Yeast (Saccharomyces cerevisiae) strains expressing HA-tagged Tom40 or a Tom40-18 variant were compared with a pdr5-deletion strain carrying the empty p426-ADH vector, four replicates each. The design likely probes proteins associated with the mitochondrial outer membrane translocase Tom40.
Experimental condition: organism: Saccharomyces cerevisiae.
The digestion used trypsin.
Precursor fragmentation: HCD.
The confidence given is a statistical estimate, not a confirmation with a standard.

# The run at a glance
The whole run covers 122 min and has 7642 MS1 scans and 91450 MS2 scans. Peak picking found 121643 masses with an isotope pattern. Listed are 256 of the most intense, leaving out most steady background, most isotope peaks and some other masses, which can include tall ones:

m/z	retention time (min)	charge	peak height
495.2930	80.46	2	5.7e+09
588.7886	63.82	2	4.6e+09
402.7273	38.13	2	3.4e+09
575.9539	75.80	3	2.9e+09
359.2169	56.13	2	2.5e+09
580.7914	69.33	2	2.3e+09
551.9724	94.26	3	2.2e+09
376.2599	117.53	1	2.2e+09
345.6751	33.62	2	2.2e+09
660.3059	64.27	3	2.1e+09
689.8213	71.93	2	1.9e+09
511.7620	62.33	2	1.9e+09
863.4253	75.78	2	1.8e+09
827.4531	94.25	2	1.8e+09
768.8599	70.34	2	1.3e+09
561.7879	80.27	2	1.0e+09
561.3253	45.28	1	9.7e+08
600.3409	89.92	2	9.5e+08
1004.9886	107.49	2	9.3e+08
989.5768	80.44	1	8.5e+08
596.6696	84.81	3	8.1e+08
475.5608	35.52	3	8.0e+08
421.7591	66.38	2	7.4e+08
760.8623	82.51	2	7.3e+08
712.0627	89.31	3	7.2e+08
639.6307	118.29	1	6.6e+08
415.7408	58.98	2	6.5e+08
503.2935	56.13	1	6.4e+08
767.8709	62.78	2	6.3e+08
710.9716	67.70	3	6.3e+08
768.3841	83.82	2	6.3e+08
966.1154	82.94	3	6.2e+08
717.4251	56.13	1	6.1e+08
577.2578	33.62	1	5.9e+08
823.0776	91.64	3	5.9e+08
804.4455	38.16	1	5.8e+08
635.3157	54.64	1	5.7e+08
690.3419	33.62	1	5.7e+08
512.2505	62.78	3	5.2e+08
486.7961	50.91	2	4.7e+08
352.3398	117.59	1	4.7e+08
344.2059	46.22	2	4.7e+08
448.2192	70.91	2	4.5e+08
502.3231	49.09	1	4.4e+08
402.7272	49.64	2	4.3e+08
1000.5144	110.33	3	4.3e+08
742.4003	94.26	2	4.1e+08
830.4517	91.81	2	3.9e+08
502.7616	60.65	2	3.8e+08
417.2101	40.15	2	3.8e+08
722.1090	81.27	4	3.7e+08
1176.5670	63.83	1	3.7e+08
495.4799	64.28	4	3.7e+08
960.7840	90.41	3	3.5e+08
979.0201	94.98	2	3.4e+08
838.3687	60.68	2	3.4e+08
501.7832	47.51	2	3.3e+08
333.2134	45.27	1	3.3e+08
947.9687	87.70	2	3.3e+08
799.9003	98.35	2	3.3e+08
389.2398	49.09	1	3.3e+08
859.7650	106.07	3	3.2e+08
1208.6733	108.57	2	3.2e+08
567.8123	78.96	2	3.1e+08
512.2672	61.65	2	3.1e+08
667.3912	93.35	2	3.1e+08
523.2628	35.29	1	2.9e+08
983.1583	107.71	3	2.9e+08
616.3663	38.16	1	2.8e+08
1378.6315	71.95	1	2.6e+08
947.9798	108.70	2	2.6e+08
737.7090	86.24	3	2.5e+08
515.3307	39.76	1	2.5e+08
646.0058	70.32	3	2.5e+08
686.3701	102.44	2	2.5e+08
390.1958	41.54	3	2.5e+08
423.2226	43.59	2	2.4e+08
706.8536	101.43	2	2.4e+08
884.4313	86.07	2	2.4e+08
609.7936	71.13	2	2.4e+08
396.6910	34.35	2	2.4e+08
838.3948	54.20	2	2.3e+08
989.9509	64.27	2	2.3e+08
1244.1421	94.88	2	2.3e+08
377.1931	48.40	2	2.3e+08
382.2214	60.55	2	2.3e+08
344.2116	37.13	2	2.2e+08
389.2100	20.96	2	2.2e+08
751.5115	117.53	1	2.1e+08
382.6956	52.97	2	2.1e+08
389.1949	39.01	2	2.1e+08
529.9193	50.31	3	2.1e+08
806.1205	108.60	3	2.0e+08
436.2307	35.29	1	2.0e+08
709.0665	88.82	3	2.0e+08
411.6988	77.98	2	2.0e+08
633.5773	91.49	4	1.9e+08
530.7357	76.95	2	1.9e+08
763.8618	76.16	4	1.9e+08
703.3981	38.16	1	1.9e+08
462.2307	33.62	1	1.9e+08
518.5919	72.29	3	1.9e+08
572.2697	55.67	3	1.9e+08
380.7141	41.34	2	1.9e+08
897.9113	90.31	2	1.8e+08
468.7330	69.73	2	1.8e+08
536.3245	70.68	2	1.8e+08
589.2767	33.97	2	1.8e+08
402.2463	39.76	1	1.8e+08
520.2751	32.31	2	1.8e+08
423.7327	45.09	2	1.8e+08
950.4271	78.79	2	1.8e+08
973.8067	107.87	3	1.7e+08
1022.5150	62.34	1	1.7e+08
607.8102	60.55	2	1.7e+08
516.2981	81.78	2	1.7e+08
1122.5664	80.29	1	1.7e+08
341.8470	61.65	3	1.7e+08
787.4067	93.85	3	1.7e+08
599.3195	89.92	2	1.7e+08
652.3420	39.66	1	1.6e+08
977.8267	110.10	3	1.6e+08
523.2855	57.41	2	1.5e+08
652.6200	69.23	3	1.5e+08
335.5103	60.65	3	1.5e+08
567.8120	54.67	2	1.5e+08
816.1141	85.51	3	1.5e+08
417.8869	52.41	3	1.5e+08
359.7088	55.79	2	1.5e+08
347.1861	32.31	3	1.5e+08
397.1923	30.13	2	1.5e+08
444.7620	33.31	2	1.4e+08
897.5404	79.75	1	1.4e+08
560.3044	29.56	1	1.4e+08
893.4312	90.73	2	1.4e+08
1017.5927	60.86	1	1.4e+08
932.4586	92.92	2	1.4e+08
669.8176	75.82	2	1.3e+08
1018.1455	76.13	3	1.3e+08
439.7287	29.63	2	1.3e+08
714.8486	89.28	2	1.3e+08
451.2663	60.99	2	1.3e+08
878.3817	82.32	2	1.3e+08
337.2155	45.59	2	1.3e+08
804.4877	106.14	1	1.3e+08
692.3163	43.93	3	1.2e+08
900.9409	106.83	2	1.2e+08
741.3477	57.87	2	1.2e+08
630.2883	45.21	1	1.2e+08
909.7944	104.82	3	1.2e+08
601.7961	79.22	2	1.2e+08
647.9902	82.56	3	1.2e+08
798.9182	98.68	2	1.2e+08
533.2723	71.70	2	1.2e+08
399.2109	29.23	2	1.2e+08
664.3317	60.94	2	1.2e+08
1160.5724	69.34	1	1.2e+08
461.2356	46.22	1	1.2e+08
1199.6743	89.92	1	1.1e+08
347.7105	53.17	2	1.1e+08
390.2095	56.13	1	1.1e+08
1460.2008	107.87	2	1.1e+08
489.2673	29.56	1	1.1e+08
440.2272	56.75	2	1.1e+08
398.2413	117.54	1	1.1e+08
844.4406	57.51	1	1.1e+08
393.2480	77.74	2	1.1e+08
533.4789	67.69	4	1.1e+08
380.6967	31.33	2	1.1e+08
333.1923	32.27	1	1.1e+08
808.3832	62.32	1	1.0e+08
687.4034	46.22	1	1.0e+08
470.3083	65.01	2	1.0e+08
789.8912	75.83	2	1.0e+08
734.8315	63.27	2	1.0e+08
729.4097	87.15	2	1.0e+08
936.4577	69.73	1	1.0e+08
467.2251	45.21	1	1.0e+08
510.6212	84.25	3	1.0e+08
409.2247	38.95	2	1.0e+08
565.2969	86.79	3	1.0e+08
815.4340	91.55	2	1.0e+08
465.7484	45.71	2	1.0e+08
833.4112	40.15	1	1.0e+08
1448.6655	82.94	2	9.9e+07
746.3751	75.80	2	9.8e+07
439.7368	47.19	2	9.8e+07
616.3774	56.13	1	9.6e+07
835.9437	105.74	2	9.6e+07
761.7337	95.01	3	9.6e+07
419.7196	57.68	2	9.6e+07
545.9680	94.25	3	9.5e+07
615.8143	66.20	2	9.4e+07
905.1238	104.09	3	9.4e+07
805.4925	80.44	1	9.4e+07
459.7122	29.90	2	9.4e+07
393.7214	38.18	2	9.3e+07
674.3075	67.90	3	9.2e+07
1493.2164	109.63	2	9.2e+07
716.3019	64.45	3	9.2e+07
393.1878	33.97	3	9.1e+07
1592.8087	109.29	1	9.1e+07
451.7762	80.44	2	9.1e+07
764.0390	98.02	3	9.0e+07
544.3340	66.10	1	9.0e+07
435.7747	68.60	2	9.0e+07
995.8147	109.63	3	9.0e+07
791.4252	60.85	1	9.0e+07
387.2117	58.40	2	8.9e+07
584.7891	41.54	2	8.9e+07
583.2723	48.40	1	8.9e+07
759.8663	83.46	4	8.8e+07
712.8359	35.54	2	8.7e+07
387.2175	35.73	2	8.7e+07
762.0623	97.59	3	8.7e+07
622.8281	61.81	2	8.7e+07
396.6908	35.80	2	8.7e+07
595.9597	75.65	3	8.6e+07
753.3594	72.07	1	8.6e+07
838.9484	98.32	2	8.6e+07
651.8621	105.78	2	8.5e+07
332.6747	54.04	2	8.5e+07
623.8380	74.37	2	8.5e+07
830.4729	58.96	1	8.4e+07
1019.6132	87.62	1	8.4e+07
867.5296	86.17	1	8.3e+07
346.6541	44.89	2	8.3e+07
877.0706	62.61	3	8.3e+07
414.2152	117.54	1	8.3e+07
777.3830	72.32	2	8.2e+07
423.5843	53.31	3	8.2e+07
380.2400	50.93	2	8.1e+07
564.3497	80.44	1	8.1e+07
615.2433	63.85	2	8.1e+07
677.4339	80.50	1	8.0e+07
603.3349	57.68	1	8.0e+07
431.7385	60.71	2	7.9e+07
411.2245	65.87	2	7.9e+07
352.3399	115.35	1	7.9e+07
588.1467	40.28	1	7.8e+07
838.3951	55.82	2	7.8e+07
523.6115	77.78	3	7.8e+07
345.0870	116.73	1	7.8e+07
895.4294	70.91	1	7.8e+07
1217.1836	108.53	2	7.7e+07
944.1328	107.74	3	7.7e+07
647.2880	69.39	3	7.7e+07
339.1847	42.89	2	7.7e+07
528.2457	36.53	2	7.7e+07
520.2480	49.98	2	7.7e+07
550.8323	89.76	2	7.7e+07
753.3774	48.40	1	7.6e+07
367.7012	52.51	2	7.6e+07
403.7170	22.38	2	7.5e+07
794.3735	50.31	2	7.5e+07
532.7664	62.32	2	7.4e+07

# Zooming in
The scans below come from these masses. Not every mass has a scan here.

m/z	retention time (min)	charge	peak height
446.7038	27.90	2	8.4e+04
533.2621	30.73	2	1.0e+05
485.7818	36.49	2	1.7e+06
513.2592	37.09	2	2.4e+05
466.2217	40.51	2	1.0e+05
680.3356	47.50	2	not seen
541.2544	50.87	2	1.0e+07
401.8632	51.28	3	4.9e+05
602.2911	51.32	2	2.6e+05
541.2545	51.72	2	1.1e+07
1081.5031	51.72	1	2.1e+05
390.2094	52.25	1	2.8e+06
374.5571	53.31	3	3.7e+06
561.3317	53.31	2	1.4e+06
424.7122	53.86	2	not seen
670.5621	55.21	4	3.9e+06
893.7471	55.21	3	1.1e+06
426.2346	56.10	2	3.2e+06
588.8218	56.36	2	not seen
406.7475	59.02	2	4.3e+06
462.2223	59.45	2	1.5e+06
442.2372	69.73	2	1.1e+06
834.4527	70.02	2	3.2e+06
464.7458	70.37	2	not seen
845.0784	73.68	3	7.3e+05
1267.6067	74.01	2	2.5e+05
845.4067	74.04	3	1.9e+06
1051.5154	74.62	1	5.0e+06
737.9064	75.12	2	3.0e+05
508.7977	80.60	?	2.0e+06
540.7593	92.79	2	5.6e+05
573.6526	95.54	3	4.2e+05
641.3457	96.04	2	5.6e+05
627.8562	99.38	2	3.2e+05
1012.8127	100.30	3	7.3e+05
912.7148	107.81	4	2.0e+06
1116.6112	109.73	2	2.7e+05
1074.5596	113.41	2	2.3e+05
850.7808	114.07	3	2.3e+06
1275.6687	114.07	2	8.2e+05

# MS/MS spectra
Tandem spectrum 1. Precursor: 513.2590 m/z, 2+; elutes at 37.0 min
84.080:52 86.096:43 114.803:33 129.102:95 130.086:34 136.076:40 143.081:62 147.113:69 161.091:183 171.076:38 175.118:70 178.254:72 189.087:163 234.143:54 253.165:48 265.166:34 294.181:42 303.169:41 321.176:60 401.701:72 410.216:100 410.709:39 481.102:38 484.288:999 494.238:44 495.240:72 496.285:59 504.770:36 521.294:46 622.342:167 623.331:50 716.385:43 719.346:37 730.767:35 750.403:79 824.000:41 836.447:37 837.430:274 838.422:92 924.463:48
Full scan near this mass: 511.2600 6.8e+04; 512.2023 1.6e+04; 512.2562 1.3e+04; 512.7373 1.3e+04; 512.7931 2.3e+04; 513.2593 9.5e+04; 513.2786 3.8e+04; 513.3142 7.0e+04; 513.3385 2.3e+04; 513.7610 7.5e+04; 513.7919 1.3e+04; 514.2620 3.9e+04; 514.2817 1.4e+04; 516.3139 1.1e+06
Ions assigned: 84.080 (imm. K-NH3), 86.096 (imm. L/I), 129.102 (y1-H2O+), 130.086 (y1-NH3+), 147.113 (y1+), 161.091 (a2+), 171.076 (b2-H2O+), 189.087 (b2+), 234.143 (y2+), 303.169 (y3-H2O+), 321.176 (y3+), 410.216 (y8-H2O++), 410.709 (y8-NH3++), 521.294 (y5+), 622.342 (y6+), 750.403 (y7+), 837.430 (y8+), 924.463 (y9+)
Rank 1: TSSQTSLSSK
P(correct): 0.99

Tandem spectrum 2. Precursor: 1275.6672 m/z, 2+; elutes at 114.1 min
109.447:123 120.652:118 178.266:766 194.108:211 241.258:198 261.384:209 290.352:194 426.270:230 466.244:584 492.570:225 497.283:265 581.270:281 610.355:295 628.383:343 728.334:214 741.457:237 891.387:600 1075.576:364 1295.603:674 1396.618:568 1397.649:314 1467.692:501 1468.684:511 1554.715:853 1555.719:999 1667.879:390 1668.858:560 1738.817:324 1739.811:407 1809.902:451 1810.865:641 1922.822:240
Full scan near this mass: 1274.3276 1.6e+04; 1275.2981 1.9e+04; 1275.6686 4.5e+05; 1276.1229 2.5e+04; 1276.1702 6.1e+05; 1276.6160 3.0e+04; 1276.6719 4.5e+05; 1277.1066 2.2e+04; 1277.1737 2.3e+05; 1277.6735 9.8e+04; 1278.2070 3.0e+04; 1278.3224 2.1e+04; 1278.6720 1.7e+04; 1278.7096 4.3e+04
Ions assigned: 466.244 (y3+), 581.270 (y4+), 610.355 (b7-H2O+), 728.334 (y5+), 741.457 (b8+), 891.387 (y6+), 1295.603 (y10+), 1467.692 (y12+), 1468.684 (y12+ isotope), 1554.715 (y13+), 1555.719 (y13+ isotope), 1738.817 (y15+), 1739.811 (y15+ isotope), 1809.902 (y16+)
Rank 1: GLAITTAIAALSATGYAIYFDYQR
P(correct): 0.90

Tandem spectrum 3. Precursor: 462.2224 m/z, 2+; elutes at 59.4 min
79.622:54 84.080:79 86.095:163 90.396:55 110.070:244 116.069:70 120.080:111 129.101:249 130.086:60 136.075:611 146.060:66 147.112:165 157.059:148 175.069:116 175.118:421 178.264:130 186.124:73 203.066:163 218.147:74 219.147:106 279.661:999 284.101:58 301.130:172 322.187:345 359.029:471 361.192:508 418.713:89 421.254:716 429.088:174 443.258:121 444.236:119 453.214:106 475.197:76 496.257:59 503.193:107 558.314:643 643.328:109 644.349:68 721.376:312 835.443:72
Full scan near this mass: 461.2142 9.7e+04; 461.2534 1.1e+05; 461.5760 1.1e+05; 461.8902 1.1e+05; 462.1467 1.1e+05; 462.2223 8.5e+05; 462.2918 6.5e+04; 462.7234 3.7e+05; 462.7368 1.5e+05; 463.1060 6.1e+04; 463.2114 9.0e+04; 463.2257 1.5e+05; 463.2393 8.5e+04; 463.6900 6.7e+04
Ions assigned: 110.070 (imm. H), 120.080 (imm. F), 136.075 (imm. Y), 175.069 (a2+), 175.118 (y1+), 203.066 (b2+), 279.661 (y4++), 301.130 (internal-YH), 322.187 (y2+), 361.192 (y5++), 421.254 (y3+), 453.214 (precursor-H2O++), 503.193 (b4+), 558.314 (y4+), 721.376 (y5+)
Rank 1: SDYHVFR
P(correct): 0.99

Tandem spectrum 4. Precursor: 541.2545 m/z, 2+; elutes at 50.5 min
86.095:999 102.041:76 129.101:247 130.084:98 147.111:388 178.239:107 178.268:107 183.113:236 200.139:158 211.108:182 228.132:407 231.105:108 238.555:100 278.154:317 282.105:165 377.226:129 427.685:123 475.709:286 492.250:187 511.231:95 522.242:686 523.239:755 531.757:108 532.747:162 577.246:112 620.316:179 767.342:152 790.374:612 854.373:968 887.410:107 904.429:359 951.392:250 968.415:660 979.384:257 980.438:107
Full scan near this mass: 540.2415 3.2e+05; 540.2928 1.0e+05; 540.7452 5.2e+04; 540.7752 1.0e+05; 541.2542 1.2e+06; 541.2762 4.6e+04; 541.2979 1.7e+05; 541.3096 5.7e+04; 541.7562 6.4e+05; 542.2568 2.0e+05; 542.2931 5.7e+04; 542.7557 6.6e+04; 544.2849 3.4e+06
Ions assigned: 86.095 (imm. L/I), 129.101 (y1-H2O+), 130.084 (y1-NH3+), 147.111 (y1+), 200.139 (a2+), 211.108 (b2-NH3+), 228.132 (b2+), 278.154 (y2+), 377.226 (y3+), 427.685 (y7++), 475.709 (y8-H2O++), 492.250 (y4+), 532.747 (precursor-NH3++), 620.316 (y5+), 767.342 (y6+), 790.374 (y7-CH4SO+), 854.373 (y7+), 951.392 (y8-NH3+), 968.415 (y8+)
Rank 1: INSM(ox)QDVMK
P(correct): 0.99

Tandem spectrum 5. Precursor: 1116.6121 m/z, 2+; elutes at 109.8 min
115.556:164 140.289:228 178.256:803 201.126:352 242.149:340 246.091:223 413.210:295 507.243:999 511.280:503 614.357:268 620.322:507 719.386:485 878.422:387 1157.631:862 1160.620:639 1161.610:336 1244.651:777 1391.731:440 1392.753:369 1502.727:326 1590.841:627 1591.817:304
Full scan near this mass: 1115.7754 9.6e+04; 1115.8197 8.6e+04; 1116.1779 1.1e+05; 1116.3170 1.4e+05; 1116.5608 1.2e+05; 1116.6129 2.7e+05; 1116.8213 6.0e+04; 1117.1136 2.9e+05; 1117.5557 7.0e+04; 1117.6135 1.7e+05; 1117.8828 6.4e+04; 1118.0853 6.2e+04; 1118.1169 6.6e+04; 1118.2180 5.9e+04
Ions assigned: 201.126 (b2+), 242.149 (internal-QL), 507.243 (y5+), 511.280 (b5-H2O+), 620.322 (y6+), 719.386 (y7+), 1157.631 (y11+), 1244.651 (y12+), 1391.731 (y13+), 1590.841 (y15+)
Rank 1: SIISQLAQFSPDIIVIGTSDK
P(correct): 0.90

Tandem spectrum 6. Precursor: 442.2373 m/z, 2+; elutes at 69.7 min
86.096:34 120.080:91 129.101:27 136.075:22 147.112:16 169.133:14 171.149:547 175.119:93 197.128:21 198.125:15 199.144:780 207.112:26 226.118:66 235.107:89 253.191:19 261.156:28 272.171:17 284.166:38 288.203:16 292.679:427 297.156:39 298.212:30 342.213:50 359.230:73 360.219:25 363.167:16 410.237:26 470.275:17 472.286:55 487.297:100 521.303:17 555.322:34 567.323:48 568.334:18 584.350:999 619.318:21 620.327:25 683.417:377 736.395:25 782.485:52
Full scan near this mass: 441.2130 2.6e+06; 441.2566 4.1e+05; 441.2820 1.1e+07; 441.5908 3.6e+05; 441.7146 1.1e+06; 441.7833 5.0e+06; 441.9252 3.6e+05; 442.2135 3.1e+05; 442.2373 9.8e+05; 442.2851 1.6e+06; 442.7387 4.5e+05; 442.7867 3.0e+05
Ions assigned: 86.096 (imm. L/I), 120.080 (imm. F), 129.101 (y1-H2O+), 147.112 (y1+), 207.112 (a2+), 235.107 (b2+), 261.156 (y2+), 363.167 (b3+), 521.303 (y4+), 736.395 (y6+)
Rank 1: FSQFLNK
P(correct): 0.90

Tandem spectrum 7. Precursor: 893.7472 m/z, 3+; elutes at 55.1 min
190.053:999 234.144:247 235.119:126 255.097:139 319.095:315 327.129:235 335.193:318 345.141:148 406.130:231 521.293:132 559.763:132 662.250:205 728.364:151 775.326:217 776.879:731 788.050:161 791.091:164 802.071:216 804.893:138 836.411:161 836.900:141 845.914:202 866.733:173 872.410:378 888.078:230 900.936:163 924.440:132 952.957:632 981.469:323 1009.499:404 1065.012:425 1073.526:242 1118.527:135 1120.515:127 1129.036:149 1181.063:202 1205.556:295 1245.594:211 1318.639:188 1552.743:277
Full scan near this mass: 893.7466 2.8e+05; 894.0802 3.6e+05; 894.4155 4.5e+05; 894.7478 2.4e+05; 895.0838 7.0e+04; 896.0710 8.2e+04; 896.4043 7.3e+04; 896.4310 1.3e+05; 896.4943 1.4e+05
Ions assigned: 190.053 (b1+), 234.144 (y2+), 235.119 (internal-HP), 255.097 (b2-CH4SO+), 319.095 (b2+), 327.129 (internal-ESQ-H2O), 335.193 (y3+), 345.141 (internal-ESQ), 406.130 (b3+), 521.293 (y5+), 559.763 (y11++), 662.250 (b5+), 728.364 (y14++), 775.326 (b6+), 776.879 (y15++), 836.411 (y16-H2O++), 836.900 (y16-NH3++), 872.410 (precursor-CH4SO+++), 888.078 (precursor-NH3+++), 900.936 (y17-NH3++), 924.440 (y9+), 952.957 (y18++), 981.469 (y10+), 1009.499 (y19++), 1065.012 (y20-NH3++), 1073.526 (y20++), 1118.527 (y11+), 1129.036 (y21-NH3++), 1181.063 (y22++), 1205.556 (y12+), 1245.594 (y23++), 1318.639 (y13+), 1552.743 (y15+)
Rank 1: [+42.0106]-M[+15.9949]ESQQLSQHPHISHGSAC[+71.0371]ASVTSK
P(correct): 0.90

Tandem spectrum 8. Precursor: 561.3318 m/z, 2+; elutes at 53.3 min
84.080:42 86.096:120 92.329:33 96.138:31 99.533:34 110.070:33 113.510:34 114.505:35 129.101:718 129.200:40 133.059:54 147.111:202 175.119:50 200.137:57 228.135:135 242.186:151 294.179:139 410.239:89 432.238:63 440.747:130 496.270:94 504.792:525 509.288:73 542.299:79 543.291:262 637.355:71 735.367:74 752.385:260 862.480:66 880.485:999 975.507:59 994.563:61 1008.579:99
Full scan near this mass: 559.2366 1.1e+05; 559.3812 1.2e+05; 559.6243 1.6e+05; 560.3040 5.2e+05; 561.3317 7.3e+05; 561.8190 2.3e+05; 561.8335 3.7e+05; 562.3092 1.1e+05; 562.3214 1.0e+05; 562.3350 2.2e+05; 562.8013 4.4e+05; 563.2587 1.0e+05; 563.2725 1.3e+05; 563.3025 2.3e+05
Ions assigned: 84.080 (imm. K-NH3), 86.096 (imm. L/I), 129.101 (y1-H2O+), 147.111 (y1+), 242.186 (b2+), 294.179 (y2+), 440.747 (y7++), 496.270 (y8-NH3++), 504.792 (y8++), 637.355 (y5+), 735.367 (y6-NH3+), 752.385 (y6+), 862.480 (y7-H2O+), 880.485 (y7+), 1008.579 (y8+)
Rank 1: IKKDETLFK
P(correct): 0.99

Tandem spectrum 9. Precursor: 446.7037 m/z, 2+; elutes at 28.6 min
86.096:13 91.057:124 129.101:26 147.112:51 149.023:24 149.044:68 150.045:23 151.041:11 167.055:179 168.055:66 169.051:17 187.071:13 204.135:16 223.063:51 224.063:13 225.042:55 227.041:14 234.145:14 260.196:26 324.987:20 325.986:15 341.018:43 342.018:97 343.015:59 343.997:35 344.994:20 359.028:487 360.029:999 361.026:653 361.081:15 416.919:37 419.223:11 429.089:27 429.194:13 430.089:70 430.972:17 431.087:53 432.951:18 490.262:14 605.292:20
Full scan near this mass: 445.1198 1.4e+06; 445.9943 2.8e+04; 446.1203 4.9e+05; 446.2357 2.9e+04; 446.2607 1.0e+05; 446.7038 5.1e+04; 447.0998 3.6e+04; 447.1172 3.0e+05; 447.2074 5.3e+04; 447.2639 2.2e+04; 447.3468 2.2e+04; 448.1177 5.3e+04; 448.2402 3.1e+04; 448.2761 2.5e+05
Ions assigned: 129.101 (y1-H2O+), 147.112 (y1+), 187.071 (b2+), 204.135 (y2+), 419.223 (y4+), 490.262 (y5+), 605.292 (y6+)
Rank 1: EGTDASQGK
P(correct): 0.90

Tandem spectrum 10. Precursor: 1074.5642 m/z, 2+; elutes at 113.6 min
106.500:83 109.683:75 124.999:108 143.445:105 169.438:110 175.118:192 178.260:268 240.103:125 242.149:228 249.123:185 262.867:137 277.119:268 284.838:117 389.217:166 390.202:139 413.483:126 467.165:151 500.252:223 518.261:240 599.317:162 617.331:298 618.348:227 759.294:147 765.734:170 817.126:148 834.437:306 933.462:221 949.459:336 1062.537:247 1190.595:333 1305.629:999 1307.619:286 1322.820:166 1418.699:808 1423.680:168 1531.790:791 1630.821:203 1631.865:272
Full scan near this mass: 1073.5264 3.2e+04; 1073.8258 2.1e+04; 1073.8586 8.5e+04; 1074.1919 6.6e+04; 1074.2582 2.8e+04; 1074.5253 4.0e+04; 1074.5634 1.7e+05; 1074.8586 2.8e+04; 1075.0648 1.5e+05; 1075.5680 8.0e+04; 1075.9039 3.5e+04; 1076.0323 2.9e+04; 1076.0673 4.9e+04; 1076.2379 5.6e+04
Ions assigned: 175.118 (y1+), 242.149 (internal-LQ), 249.123 (a2+), 277.119 (b2+), 389.217 (internal-FLQ), 390.202 (b3+), 500.252 (b4-H2O+), 518.261 (b4+), 599.317 (b5-H2O+), 617.331 (b5+), 618.348 (y6+), 834.437 (y8+), 949.459 (y9+), 1062.537 (y10+), 1190.595 (y11+), 1305.629 (y12+), 1418.699 (y13+), 1531.790 (y14+)
Rank 1: EFLQVLIDQLDSEAASITR
P(correct): 0.99

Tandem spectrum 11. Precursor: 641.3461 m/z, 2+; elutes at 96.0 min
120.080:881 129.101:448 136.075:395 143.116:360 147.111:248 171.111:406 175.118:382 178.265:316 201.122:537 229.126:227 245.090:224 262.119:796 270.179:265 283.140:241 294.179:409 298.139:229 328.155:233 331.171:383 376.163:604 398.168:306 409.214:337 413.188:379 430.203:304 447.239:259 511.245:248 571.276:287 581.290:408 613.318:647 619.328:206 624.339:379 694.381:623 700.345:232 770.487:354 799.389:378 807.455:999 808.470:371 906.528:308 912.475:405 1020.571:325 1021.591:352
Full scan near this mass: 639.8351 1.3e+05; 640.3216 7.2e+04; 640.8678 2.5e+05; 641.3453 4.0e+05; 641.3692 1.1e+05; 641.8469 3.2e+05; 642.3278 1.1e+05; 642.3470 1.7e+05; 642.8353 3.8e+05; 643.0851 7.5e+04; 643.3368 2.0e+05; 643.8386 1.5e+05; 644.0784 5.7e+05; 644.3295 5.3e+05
Ions assigned: 120.080 (imm. F), 245.090 (b2-NH3+), 262.119 (b2+), 294.179 (y2+), 376.163 (b3+), 409.214 (y3+), 581.290 (y5+), 694.381 (y6+), 807.455 (y7+), 906.528 (y8+), 1020.571 (y9+)
Rank 1: FNNVLLTADKF
P(correct): 0.99

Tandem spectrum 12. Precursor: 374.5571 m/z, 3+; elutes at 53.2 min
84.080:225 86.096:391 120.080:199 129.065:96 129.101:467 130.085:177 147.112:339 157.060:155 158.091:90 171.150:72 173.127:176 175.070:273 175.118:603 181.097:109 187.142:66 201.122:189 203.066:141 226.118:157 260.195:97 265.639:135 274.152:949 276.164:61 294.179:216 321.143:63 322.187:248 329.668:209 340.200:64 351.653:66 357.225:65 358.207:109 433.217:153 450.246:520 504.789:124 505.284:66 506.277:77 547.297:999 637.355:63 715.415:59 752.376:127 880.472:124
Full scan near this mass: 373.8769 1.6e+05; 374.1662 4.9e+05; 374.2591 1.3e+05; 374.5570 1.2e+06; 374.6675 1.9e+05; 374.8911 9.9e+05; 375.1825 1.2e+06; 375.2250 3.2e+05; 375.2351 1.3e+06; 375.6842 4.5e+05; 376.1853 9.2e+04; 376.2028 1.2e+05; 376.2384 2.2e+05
The same neutral mass as scan 8, in a different charge state and at about the same time. The peaks in common include that scan's y1+, y2+, y5+, y6+, y7+ and y8++.
Ions assigned: 84.080 (imm. K-NH3), 86.096 (imm. L/I), 120.080 (imm. F), 129.101 (y1-H2O+), 130.085 (y1-NH3+), 147.112 (y1+), 294.179 (y2+), 358.207 (b6++), 504.789 (y8++), 637.355 (y5+), 752.376 (y6+), 880.472 (y7+)
Rank 1: IKKDETLFK
P(correct): 0.99

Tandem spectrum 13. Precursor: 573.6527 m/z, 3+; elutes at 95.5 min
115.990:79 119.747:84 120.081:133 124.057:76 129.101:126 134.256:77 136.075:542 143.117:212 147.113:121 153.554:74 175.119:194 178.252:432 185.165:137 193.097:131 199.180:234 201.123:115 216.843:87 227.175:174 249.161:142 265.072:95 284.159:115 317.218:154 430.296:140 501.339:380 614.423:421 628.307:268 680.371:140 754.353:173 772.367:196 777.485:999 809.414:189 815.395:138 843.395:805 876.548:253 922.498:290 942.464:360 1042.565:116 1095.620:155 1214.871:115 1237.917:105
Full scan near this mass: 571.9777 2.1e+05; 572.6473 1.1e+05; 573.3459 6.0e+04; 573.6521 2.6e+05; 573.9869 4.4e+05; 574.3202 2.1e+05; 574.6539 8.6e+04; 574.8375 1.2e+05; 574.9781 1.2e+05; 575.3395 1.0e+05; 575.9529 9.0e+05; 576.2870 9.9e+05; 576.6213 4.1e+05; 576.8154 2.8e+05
Ions assigned: 129.101 (y1-H2O+), 136.075 (imm. Y), 147.113 (y1+), 317.218 (y3+), 501.339 (y5+), 614.423 (y6+), 628.307 (b5+), 754.353 (b7-H2O+), 777.485 (y7+), 815.395 (a8+), 843.395 (b8+), 876.548 (y8+), 942.464 (b9+)
Rank 1: NRLEN(deam)GSAVYLALGLK
P(correct): 0.70
Competing matches: N(deam)RLENGSAVYLALGLK (prob. 0.25)
The peaks do not settle the modification site.

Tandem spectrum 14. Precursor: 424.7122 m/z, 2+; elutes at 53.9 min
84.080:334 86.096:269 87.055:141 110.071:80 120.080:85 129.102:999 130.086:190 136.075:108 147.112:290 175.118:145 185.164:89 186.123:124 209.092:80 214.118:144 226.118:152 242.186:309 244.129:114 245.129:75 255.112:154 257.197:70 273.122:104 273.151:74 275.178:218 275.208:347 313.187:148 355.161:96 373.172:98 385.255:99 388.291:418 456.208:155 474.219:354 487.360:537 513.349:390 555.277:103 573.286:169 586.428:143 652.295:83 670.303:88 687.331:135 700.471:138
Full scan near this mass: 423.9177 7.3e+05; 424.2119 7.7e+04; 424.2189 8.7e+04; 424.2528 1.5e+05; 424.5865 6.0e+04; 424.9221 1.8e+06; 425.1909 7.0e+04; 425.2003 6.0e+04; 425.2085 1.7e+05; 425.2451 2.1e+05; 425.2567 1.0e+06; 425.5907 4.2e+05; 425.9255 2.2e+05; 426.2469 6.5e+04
Ions assigned: no assignments
Rank 1: none found
Seems to contain ions of: DKETVNVVLKK [z=3] - 147.112 (y1+), 244.129 (b2+), 275.208 (y2+), 373.172 (b3+), 388.291 (y3+), 474.219 (b4+), 487.360 (y4+), 573.286 (b5+), 586.428 (y5+), 687.331 (b6+), 700.471 (y6+)

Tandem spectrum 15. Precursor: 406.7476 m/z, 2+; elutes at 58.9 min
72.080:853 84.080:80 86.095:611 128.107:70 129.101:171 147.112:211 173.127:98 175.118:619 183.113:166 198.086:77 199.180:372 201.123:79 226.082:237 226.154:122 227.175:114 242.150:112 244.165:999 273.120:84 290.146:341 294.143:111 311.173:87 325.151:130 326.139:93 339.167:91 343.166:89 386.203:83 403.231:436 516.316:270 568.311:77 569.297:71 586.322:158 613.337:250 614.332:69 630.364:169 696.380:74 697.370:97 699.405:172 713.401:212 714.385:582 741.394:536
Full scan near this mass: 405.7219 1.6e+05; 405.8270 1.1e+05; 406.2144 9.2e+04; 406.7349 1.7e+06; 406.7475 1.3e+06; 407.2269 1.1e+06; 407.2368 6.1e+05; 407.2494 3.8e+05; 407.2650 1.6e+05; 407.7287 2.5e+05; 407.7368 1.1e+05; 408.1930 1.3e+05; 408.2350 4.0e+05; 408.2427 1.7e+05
Ions assigned: 72.080 (imm. V), 84.080 (imm. K-NH3), 86.095 (imm. L/I), 129.101 (y1-H2O+), 147.112 (y1+), 199.180 (a2+), 226.154 (y2-H2O+), 227.175 (b2+), 244.165 (y2+), 568.311 (y5-H2O+), 569.297 (y5-NH3+), 586.322 (y5+), 699.405 (y6+)
Rank 1: ILQVDPK
P(correct): 0.95

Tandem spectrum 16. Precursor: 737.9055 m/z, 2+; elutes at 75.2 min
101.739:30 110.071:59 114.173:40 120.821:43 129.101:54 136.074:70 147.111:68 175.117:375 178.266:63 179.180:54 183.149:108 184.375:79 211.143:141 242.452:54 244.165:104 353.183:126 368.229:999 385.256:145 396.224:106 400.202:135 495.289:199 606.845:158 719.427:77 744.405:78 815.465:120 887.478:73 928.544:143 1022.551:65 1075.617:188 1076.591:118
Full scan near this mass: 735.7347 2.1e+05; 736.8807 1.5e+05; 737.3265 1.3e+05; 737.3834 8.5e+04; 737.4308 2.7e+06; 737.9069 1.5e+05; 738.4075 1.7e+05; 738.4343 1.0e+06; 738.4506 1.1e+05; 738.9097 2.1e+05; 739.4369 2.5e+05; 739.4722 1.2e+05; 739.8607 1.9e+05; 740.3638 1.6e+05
Ions assigned: 110.071 (imm. H), 129.101 (y1-H2O+), 136.074 (imm. Y), 147.111 (y1+), 244.165 (y2+), 400.202 (b3+), 606.845 (y11++), 815.465 (y8+), 928.544 (y9+), 1075.617 (y10+)
Rank 1: VYHFIATQTLGPK
P(correct): 0.99

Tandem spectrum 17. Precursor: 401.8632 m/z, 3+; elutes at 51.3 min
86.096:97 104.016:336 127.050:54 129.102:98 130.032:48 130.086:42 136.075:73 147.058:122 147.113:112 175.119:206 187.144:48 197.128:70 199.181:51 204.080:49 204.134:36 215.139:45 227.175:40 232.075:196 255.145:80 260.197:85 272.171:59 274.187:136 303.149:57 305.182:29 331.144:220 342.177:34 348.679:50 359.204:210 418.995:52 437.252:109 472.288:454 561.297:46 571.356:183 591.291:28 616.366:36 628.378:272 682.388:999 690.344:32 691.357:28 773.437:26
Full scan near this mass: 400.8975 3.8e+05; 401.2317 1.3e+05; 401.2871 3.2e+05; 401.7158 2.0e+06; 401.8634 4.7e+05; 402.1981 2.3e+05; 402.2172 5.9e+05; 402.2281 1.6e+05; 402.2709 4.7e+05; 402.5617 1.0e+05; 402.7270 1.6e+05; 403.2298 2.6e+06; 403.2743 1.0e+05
Ions assigned: 86.096 (imm. L/I), 136.075 (imm. Y), 175.119 (y1+), 187.144 (a2+), 197.128 (b2-H2O+), 215.139 (b2+), 274.187 (y2+), 437.252 (y3+)
Rank 1: TLHDDNAYVR
P(correct): 0.90

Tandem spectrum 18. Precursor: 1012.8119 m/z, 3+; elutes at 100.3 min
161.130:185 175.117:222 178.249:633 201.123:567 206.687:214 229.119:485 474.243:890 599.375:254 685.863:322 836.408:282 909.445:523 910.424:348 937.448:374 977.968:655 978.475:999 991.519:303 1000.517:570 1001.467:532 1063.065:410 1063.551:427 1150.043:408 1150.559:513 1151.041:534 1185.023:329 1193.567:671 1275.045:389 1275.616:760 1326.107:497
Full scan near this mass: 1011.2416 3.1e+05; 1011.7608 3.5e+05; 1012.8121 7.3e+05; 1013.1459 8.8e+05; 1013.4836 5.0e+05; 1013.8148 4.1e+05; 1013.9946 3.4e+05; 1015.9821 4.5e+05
Ions assigned: 175.117 (y1+), 201.123 (a2+), 229.119 (b2+), 474.243 (y4+), 685.863 (y12++), 909.445 (y16++), 977.968 (y17++), 978.475 (y17++ isotope), 1000.517 (y9+), 1150.043 (y20++), 1193.567 (y21++)
Rank 1: DLGTTYSC[+71.0371]VAHFANDRVDIIANDQGNR
P(correct): 0.90

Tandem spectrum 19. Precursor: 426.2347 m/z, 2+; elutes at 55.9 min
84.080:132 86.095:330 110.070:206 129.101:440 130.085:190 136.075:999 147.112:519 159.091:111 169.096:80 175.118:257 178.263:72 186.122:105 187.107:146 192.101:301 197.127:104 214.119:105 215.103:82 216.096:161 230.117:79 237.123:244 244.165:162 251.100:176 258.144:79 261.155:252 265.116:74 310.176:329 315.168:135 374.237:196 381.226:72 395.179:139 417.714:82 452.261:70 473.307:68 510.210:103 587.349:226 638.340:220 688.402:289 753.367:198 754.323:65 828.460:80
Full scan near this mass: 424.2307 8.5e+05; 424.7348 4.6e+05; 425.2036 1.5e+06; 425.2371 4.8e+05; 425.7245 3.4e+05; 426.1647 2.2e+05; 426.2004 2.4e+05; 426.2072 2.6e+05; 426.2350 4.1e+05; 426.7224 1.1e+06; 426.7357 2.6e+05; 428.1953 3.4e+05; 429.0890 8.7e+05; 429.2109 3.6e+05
Ions assigned: 84.080 (imm. K-NH3), 86.095 (imm. L/I), 129.101 (y1-H2O+), 130.085 (y1-NH3+), 136.075 (imm. Y), 147.112 (y1+), 186.122 (internal-NV-CO), 214.119 (internal-NV), 216.096 (internal-TN), 237.123 (a2+), 261.155 (y2+), 265.116 (b2+), 374.237 (y3+), 417.714 (precursor-NH3++), 473.307 (y4+), 587.349 (y5+), 688.402 (y6+)
Rank 1: YTNVLNK
P(correct): 0.99

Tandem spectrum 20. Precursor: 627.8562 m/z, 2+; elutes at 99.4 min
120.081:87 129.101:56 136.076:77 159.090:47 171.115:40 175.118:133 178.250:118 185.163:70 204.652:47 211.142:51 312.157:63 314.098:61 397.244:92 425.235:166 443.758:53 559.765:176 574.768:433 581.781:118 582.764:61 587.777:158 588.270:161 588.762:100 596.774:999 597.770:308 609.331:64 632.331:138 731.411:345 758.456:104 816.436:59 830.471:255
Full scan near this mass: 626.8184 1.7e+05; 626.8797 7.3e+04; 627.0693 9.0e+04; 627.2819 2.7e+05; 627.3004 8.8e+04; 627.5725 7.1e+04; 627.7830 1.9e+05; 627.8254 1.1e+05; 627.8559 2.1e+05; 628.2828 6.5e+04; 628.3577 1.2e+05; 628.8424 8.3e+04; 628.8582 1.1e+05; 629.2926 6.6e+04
Ions assigned: 175.118 (y1+), 312.157 (b3+), 397.244 (a4+), 425.235 (b4+), 632.331 (y5+), 731.411 (y6+), 830.471 (y7+)
Rank 1: (pyro)-QTVIVVENLTR
P(correct): 0.99

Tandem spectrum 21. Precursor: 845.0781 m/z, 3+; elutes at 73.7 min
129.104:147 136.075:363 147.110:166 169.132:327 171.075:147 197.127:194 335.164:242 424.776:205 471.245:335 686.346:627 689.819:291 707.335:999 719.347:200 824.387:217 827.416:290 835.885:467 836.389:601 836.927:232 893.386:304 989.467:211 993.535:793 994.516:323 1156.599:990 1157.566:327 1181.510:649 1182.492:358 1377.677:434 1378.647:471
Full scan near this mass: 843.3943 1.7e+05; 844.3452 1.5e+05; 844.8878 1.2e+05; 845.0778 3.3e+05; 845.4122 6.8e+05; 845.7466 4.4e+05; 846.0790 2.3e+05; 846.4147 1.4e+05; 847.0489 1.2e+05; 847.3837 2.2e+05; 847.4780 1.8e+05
Ions assigned: 136.075 (imm. Y), 147.110 (y1+), 169.132 (internal-PV-CO), 197.127 (internal-PV), 335.164 (b7-NH3++), 686.346 (b7+), 707.335 (y6+), 836.389 (y7+), 893.386 (y8+), 993.535 (b10+), 1156.599 (b11+), 1181.510 (y11+)
Rank 1: KSTAPSNPPIYPVSSNGEPDFSNK
P(correct): 0.90

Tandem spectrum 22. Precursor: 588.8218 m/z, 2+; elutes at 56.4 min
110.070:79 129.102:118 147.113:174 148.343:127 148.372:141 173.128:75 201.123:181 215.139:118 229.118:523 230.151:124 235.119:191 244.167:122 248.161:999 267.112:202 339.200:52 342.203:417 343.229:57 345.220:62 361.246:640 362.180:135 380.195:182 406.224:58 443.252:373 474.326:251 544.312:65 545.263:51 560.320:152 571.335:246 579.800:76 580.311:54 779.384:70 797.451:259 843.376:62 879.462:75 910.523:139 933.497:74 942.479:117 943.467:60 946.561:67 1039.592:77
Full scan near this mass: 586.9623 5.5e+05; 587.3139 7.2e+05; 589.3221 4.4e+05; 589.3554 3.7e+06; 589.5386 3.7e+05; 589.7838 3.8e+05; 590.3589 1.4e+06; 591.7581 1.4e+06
Ions assigned: 110.070 (imm. H), 129.102 (y1-H2O+), 147.113 (y1+), 244.167 (y2+), 267.112 (b2+), 362.180 (b3-H2O+), 380.195 (b3+), 580.311 (precursor-NH3++), 797.451 (y7+), 910.523 (y8+), 933.497 (b8+), 1039.592 (y9+)
Rank 1: HEIPQISQPK
P(correct): 0.99

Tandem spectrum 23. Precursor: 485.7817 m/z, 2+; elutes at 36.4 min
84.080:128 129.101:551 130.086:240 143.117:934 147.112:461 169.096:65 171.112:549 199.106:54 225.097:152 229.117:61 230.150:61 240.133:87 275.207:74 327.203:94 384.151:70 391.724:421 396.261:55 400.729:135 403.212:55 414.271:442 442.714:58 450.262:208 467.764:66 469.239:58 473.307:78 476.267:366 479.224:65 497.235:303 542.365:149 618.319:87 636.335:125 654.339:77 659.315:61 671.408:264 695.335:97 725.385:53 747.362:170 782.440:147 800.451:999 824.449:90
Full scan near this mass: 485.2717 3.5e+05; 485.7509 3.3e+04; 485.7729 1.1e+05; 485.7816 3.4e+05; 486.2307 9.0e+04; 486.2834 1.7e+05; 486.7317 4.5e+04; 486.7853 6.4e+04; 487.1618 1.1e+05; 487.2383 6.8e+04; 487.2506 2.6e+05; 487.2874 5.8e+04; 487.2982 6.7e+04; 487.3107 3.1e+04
Ions assigned: 84.080 (imm. K-NH3), 129.101 (y1-H2O+), 130.086 (y1-NH3+), 143.117 (a2+), 147.112 (y1+), 169.096 (internal-PA), 171.112 (b2+), 229.117 (internal-VE), 327.203 (y6-H2O++), 391.724 (y7-H2O++), 396.261 (y4-H2O+), 400.729 (y7++), 414.271 (y4+), 450.262 (y8++), 542.365 (y5+), 636.335 (b6-H2O+), 654.339 (b6+), 671.408 (y6+), 725.385 (b7+), 782.440 (y7-H2O+), 800.451 (y7+), 824.449 (b8+)
Rank 1: AVEEKPAVK
P(correct): 0.99

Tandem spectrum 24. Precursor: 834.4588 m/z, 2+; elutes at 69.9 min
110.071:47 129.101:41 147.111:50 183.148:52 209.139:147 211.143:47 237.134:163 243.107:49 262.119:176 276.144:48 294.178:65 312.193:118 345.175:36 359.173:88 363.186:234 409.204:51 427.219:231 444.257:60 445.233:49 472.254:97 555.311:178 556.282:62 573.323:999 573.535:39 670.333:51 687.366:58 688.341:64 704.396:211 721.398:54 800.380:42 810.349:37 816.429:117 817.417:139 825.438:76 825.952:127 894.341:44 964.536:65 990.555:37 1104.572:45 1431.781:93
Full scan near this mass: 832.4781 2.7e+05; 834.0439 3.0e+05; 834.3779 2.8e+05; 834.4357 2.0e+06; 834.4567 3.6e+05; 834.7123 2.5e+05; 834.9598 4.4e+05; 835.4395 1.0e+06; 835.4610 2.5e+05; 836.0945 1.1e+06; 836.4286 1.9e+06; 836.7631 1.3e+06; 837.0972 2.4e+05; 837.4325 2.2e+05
Ions assigned: 110.071 (imm. H), 129.101 (y1-H2O+), 147.111 (y1+), 209.139 (a2+), 237.134 (b2+), 687.366 (y6-NH3+), 704.396 (y6+), 1431.781 (y13+)
Rank 1: HVTVQIQSAPPSYIK
P(correct): 0.60
Competing matches: anything else (prob. 0.40)

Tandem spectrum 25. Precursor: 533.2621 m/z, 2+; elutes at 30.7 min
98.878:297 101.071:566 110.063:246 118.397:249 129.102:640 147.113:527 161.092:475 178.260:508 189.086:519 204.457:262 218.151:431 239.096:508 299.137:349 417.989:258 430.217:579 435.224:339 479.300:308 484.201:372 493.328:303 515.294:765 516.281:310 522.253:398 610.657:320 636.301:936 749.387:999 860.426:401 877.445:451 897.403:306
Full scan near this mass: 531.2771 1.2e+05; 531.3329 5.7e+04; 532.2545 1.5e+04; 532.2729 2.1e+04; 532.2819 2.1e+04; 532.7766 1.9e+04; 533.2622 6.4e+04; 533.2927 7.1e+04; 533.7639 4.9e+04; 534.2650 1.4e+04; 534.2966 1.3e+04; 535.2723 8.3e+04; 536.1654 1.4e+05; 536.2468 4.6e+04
Ions assigned: 101.071 (imm. Q), 129.102 (y1-H2O+), 147.113 (y1+), 161.092 (a2+), 189.086 (b2+), 299.137 (b3-H2O+), 430.217 (y8-H2O++), 435.224 (y4+), 522.253 (y5+), 636.301 (y6+), 749.387 (y7+), 860.426 (y8-NH3+), 877.445 (y8+)
Rank 1: TSQLNSSSNK
P(correct): 0.99

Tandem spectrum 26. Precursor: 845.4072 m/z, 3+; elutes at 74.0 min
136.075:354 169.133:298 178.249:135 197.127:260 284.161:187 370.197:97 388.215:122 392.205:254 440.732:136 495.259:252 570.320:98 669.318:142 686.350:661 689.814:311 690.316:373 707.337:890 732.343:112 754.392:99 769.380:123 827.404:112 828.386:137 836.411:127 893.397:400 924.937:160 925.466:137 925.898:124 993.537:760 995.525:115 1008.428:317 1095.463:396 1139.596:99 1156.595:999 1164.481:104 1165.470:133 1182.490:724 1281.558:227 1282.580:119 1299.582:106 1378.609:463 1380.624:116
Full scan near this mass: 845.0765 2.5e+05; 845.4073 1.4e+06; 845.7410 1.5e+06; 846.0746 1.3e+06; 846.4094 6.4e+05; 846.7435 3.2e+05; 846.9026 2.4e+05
Compared with scan 21, the neutral mass is about 0.99 Da heavier. The peaks in common include scan 21's b7+, b10+, b11+, y6+ and y8+. Shifted by that mass: scan 21's y11+ to 1182.490.
Ions assigned: 136.075 (imm. Y), 169.133 (internal-PV-CO), 197.127 (internal-PV), 284.161 (internal-PVS), 388.215 (b4+), 392.205 (b8++), 440.732 (b9++), 495.259 (y4+), 669.318 (b7-NH3+), 686.350 (b7+), 689.814 (y13++), 690.316 (y6-NH3+), 707.337 (y6+), 893.397 (y8+), 924.937 (y17++), 993.537 (b10+), 1008.428 (y9+), 1095.463 (y10+), 1156.595 (b11+), 1164.481 (y11-H2O+), 1165.470 (y11-NH3+), 1182.490 (y11+), 1281.558 (y12+), 1378.609 (y13+)
Rank 1: KSTAPSNPPIYPVSSN(deam)GEPDFSNK
P(correct): 0.99

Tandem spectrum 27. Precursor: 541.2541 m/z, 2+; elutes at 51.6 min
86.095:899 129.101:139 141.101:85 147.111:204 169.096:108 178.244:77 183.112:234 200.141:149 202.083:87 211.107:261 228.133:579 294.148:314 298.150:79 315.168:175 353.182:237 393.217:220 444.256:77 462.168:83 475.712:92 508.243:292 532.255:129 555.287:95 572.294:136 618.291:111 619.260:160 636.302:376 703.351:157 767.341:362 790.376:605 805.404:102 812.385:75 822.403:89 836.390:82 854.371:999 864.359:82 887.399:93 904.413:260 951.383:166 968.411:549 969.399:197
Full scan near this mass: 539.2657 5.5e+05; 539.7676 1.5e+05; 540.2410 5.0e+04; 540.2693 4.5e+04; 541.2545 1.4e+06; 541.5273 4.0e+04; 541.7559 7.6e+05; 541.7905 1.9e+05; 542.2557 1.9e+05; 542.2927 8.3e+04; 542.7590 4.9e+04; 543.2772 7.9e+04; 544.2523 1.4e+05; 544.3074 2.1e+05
Same precursor as scan 4. A modification may sit on another residue here, which would move the fragments between the two sites. Shared peaks include scan 4's b2+, y1+, y6+, y7+ and y8+.
Ions assigned: 86.095 (imm. L/I), 129.101 (y1-H2O+), 147.111 (y1+), 200.141 (a2+), 202.083 (internal-NS), 211.107 (b2-NH3+), 228.133 (b2+), 294.148 (y2+), 315.168 (b3+), 393.217 (y3+), 462.168 (internal-SMQD), 475.712 (y8-H2O++), 508.243 (y4+), 532.255 (precursor-H2O++), 618.291 (y5-H2O+), 636.302 (y5+), 767.341 (y6+), 790.376 (y7-CH4SO+), 854.371 (y7+), 904.413 (y8-CH4SO+), 951.383 (y8-NH3+), 968.411 (y8+)
Rank 1: INSMQDVM(ox)K
P(correct): 0.99

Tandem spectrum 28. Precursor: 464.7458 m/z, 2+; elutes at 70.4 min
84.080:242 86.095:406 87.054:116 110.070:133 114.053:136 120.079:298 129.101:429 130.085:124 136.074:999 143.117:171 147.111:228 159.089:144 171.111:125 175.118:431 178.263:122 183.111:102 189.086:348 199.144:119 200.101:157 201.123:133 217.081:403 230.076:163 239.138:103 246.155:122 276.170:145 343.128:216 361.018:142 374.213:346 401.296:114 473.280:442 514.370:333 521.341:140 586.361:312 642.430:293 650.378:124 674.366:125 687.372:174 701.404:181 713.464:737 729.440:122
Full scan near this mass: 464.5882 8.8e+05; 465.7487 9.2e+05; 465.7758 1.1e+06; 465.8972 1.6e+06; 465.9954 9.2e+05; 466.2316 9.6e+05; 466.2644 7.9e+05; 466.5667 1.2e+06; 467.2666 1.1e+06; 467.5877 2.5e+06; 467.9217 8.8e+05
Ions assigned: 86.095 (imm. L/I), 87.054 (imm. N), 114.053 (b1+), 175.118 (y1+), 200.101 (a2+), 246.155 (y2+), 343.128 (b3+), 374.213 (y3+), 473.280 (y4+), 586.361 (y5+), 701.404 (y6+)
Rank 1: (ac)-ANDLVQAR
P(correct): 0.99

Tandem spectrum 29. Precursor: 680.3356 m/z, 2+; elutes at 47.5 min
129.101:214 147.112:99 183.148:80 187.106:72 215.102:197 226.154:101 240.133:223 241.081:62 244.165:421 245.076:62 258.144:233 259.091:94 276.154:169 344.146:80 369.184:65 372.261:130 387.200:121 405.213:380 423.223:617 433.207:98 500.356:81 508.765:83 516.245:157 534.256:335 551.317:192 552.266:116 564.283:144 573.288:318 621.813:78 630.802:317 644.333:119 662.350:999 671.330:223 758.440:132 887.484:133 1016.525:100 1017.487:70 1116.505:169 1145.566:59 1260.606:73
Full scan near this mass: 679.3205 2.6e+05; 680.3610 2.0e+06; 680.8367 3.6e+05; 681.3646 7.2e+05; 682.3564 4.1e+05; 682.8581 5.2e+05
Ions assigned: 129.101 (y1-H2O+), 147.112 (y1+), 187.106 (a2+), 215.102 (b2+), 226.154 (y2-H2O+), 244.165 (y2+), 344.146 (b3+), 372.261 (y3+), 500.356 (y4+), 508.765 (y8++), 564.283 (y9-H2O++), 573.288 (y9++), 630.802 (y10++), 671.330 (precursor-H2O++), 758.440 (y6+), 887.484 (y7+), 1016.525 (y8+), 1116.505 (b9+), 1145.566 (y9+), 1260.606 (y10+)
Rank 1: VDEEEEEKKPK
P(correct): 0.99

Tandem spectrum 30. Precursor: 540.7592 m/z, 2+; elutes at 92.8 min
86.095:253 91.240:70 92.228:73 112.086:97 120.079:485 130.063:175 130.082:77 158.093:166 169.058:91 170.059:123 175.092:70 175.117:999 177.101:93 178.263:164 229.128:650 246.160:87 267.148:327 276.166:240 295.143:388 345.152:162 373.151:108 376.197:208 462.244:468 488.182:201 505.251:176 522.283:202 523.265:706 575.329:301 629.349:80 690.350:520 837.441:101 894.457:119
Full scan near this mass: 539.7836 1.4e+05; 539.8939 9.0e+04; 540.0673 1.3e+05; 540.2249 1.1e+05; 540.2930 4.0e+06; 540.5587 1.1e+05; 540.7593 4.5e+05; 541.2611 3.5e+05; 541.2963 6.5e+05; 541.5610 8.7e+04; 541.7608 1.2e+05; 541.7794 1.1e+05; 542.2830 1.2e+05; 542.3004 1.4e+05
Ions assigned: 86.095 (imm. L/I), 112.086 (imm. R-NH3), 120.079 (imm. F), 158.093 (y1-NH3+), 169.058 (b2-H2O+), 175.117 (y1+), 276.166 (y2+), 373.151 (b4-H2O+), 462.244 (y3+), 488.182 (b5-H2O+), 575.329 (y4+), 690.350 (y5+), 837.441 (y6+), 894.457 (y7+)
Rank 1: EGGFDLWTR
P(correct): 0.99

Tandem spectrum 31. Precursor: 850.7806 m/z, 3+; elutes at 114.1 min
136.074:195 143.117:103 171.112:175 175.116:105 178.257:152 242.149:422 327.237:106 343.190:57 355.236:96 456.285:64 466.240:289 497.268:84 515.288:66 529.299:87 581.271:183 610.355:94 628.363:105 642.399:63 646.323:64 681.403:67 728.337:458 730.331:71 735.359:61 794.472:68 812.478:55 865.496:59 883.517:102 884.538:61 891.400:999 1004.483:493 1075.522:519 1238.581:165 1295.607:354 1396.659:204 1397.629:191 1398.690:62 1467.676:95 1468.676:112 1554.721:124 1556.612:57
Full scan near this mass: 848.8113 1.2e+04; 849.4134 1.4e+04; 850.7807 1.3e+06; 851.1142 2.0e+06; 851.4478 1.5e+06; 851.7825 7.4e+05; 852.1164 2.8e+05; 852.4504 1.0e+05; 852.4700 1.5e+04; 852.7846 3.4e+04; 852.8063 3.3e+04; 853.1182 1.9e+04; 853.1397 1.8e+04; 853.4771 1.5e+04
Same neutral mass as scan 2, in a different charge state and at about the same time. Shared peaks include that scan's y3+, y4+, y5+, y6+, y10+, y12+ and y13+.
Ions assigned: 136.074 (imm. Y), 143.117 (a2+), 171.112 (b2+), 175.116 (y1+), 242.149 (b3+), 327.237 (a4+), 355.236 (b4+), 456.285 (b5+), 466.240 (y3+), 581.271 (y4+), 610.355 (b7-H2O+), 628.363 (b7+), 728.337 (y5+), 794.472 (b9-H2O+), 812.478 (b9+), 883.517 (b10+), 891.400 (y6+), 1004.483 (y7+), 1075.522 (y8+), 1238.581 (y9+), 1295.607 (y10+), 1396.659 (y11+), 1467.676 (y12+), 1468.676 (y12+ isotope), 1554.721 (y13+)
Rank 1: GLAITTAIAALSATGYAIYFDYQR
P(correct): 0.99

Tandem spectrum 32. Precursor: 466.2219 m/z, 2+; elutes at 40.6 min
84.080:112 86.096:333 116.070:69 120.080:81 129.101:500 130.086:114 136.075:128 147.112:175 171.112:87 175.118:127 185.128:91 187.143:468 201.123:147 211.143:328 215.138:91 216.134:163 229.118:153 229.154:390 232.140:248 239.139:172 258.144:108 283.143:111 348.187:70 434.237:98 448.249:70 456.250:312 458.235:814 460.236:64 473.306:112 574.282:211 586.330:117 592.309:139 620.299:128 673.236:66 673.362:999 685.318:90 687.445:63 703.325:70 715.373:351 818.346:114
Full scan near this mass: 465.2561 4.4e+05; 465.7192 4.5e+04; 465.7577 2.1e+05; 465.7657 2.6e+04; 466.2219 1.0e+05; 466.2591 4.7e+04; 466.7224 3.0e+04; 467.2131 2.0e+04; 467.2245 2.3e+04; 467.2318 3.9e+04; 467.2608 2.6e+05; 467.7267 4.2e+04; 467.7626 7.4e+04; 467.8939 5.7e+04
Ions assigned: 84.080 (imm. K-NH3), 86.096 (imm. L/I), 129.101 (y1-H2O+), 130.086 (y1-NH3+), 147.112 (y1+), 201.123 (a2+), 229.118 (b2+), 348.187 (y3+), 574.282 (y5+), 685.318 (y6-H2O+), 703.325 (y6+), 818.346 (y7+)
Rank 1: LDEPESNK
P(correct): 0.99

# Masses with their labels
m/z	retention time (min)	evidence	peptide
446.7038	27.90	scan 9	EGTDASQGK
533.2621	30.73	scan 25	TSQLNSSSNK
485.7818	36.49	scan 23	AVEEKPAVK
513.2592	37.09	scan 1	TSSQTSLSSK
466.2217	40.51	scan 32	LDEPESNK
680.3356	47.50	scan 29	VDEEEEEKKPK
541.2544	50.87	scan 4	INSM(ox)QDVMK
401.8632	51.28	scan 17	TLHDDNAYVR
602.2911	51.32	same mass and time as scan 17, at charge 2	TLHDDNAYVR
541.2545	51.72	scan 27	INSMQDVM(ox)K
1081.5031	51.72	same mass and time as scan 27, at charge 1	INSMQDVM(ox)K
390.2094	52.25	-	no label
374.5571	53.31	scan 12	IKKDETLFK
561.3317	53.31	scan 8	IKKDETLFK
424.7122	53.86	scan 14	no label
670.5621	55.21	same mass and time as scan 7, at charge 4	[+42.0106]-M[+15.9949]ESQQLSQHPHISHGSAC[+71.0371]ASVTSK
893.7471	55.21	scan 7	[+42.0106]-M[+15.9949]ESQQLSQHPHISHGSAC[+71.0371]ASVTSK
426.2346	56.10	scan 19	YTNVLNK
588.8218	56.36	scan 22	HEIPQISQPK
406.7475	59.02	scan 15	ILQVDPK
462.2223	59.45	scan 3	SDYHVFR
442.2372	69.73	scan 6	FSQFLNK
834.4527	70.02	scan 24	HVTVQIQSAPPSYIK (uncertain)
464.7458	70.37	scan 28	(ac)-ANDLVQAR
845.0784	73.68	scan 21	KSTAPSNPPIYPVSSNGEPDFSNK
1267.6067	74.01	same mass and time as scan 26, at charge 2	KSTAPSNPPIYPVSSN(deam)GEPDFSNK
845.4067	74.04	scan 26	KSTAPSNPPIYPVSSN(deam)GEPDFSNK
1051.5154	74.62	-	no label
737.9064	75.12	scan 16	VYHFIATQTLGPK
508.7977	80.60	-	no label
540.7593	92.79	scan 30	EGGFDLWTR
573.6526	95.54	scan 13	NRLEN(deam)GSAVYLALGLK (site uncertain)
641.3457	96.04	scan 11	FNNVLLTADKF
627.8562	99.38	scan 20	(pyro)-QTVIVVENLTR
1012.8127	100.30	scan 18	DLGTTYSC[+71.0371]VAHFANDRVDIIANDQGNR
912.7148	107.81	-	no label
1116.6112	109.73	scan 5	SIISQLAQFSPDIIVIGTSDK
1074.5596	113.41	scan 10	EFLQVLIDQLDSEAASITR
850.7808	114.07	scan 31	GLAITTAIAALSATGYAIYFDYQR
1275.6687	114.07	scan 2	GLAITTAIAALSATGYAIYFDYQR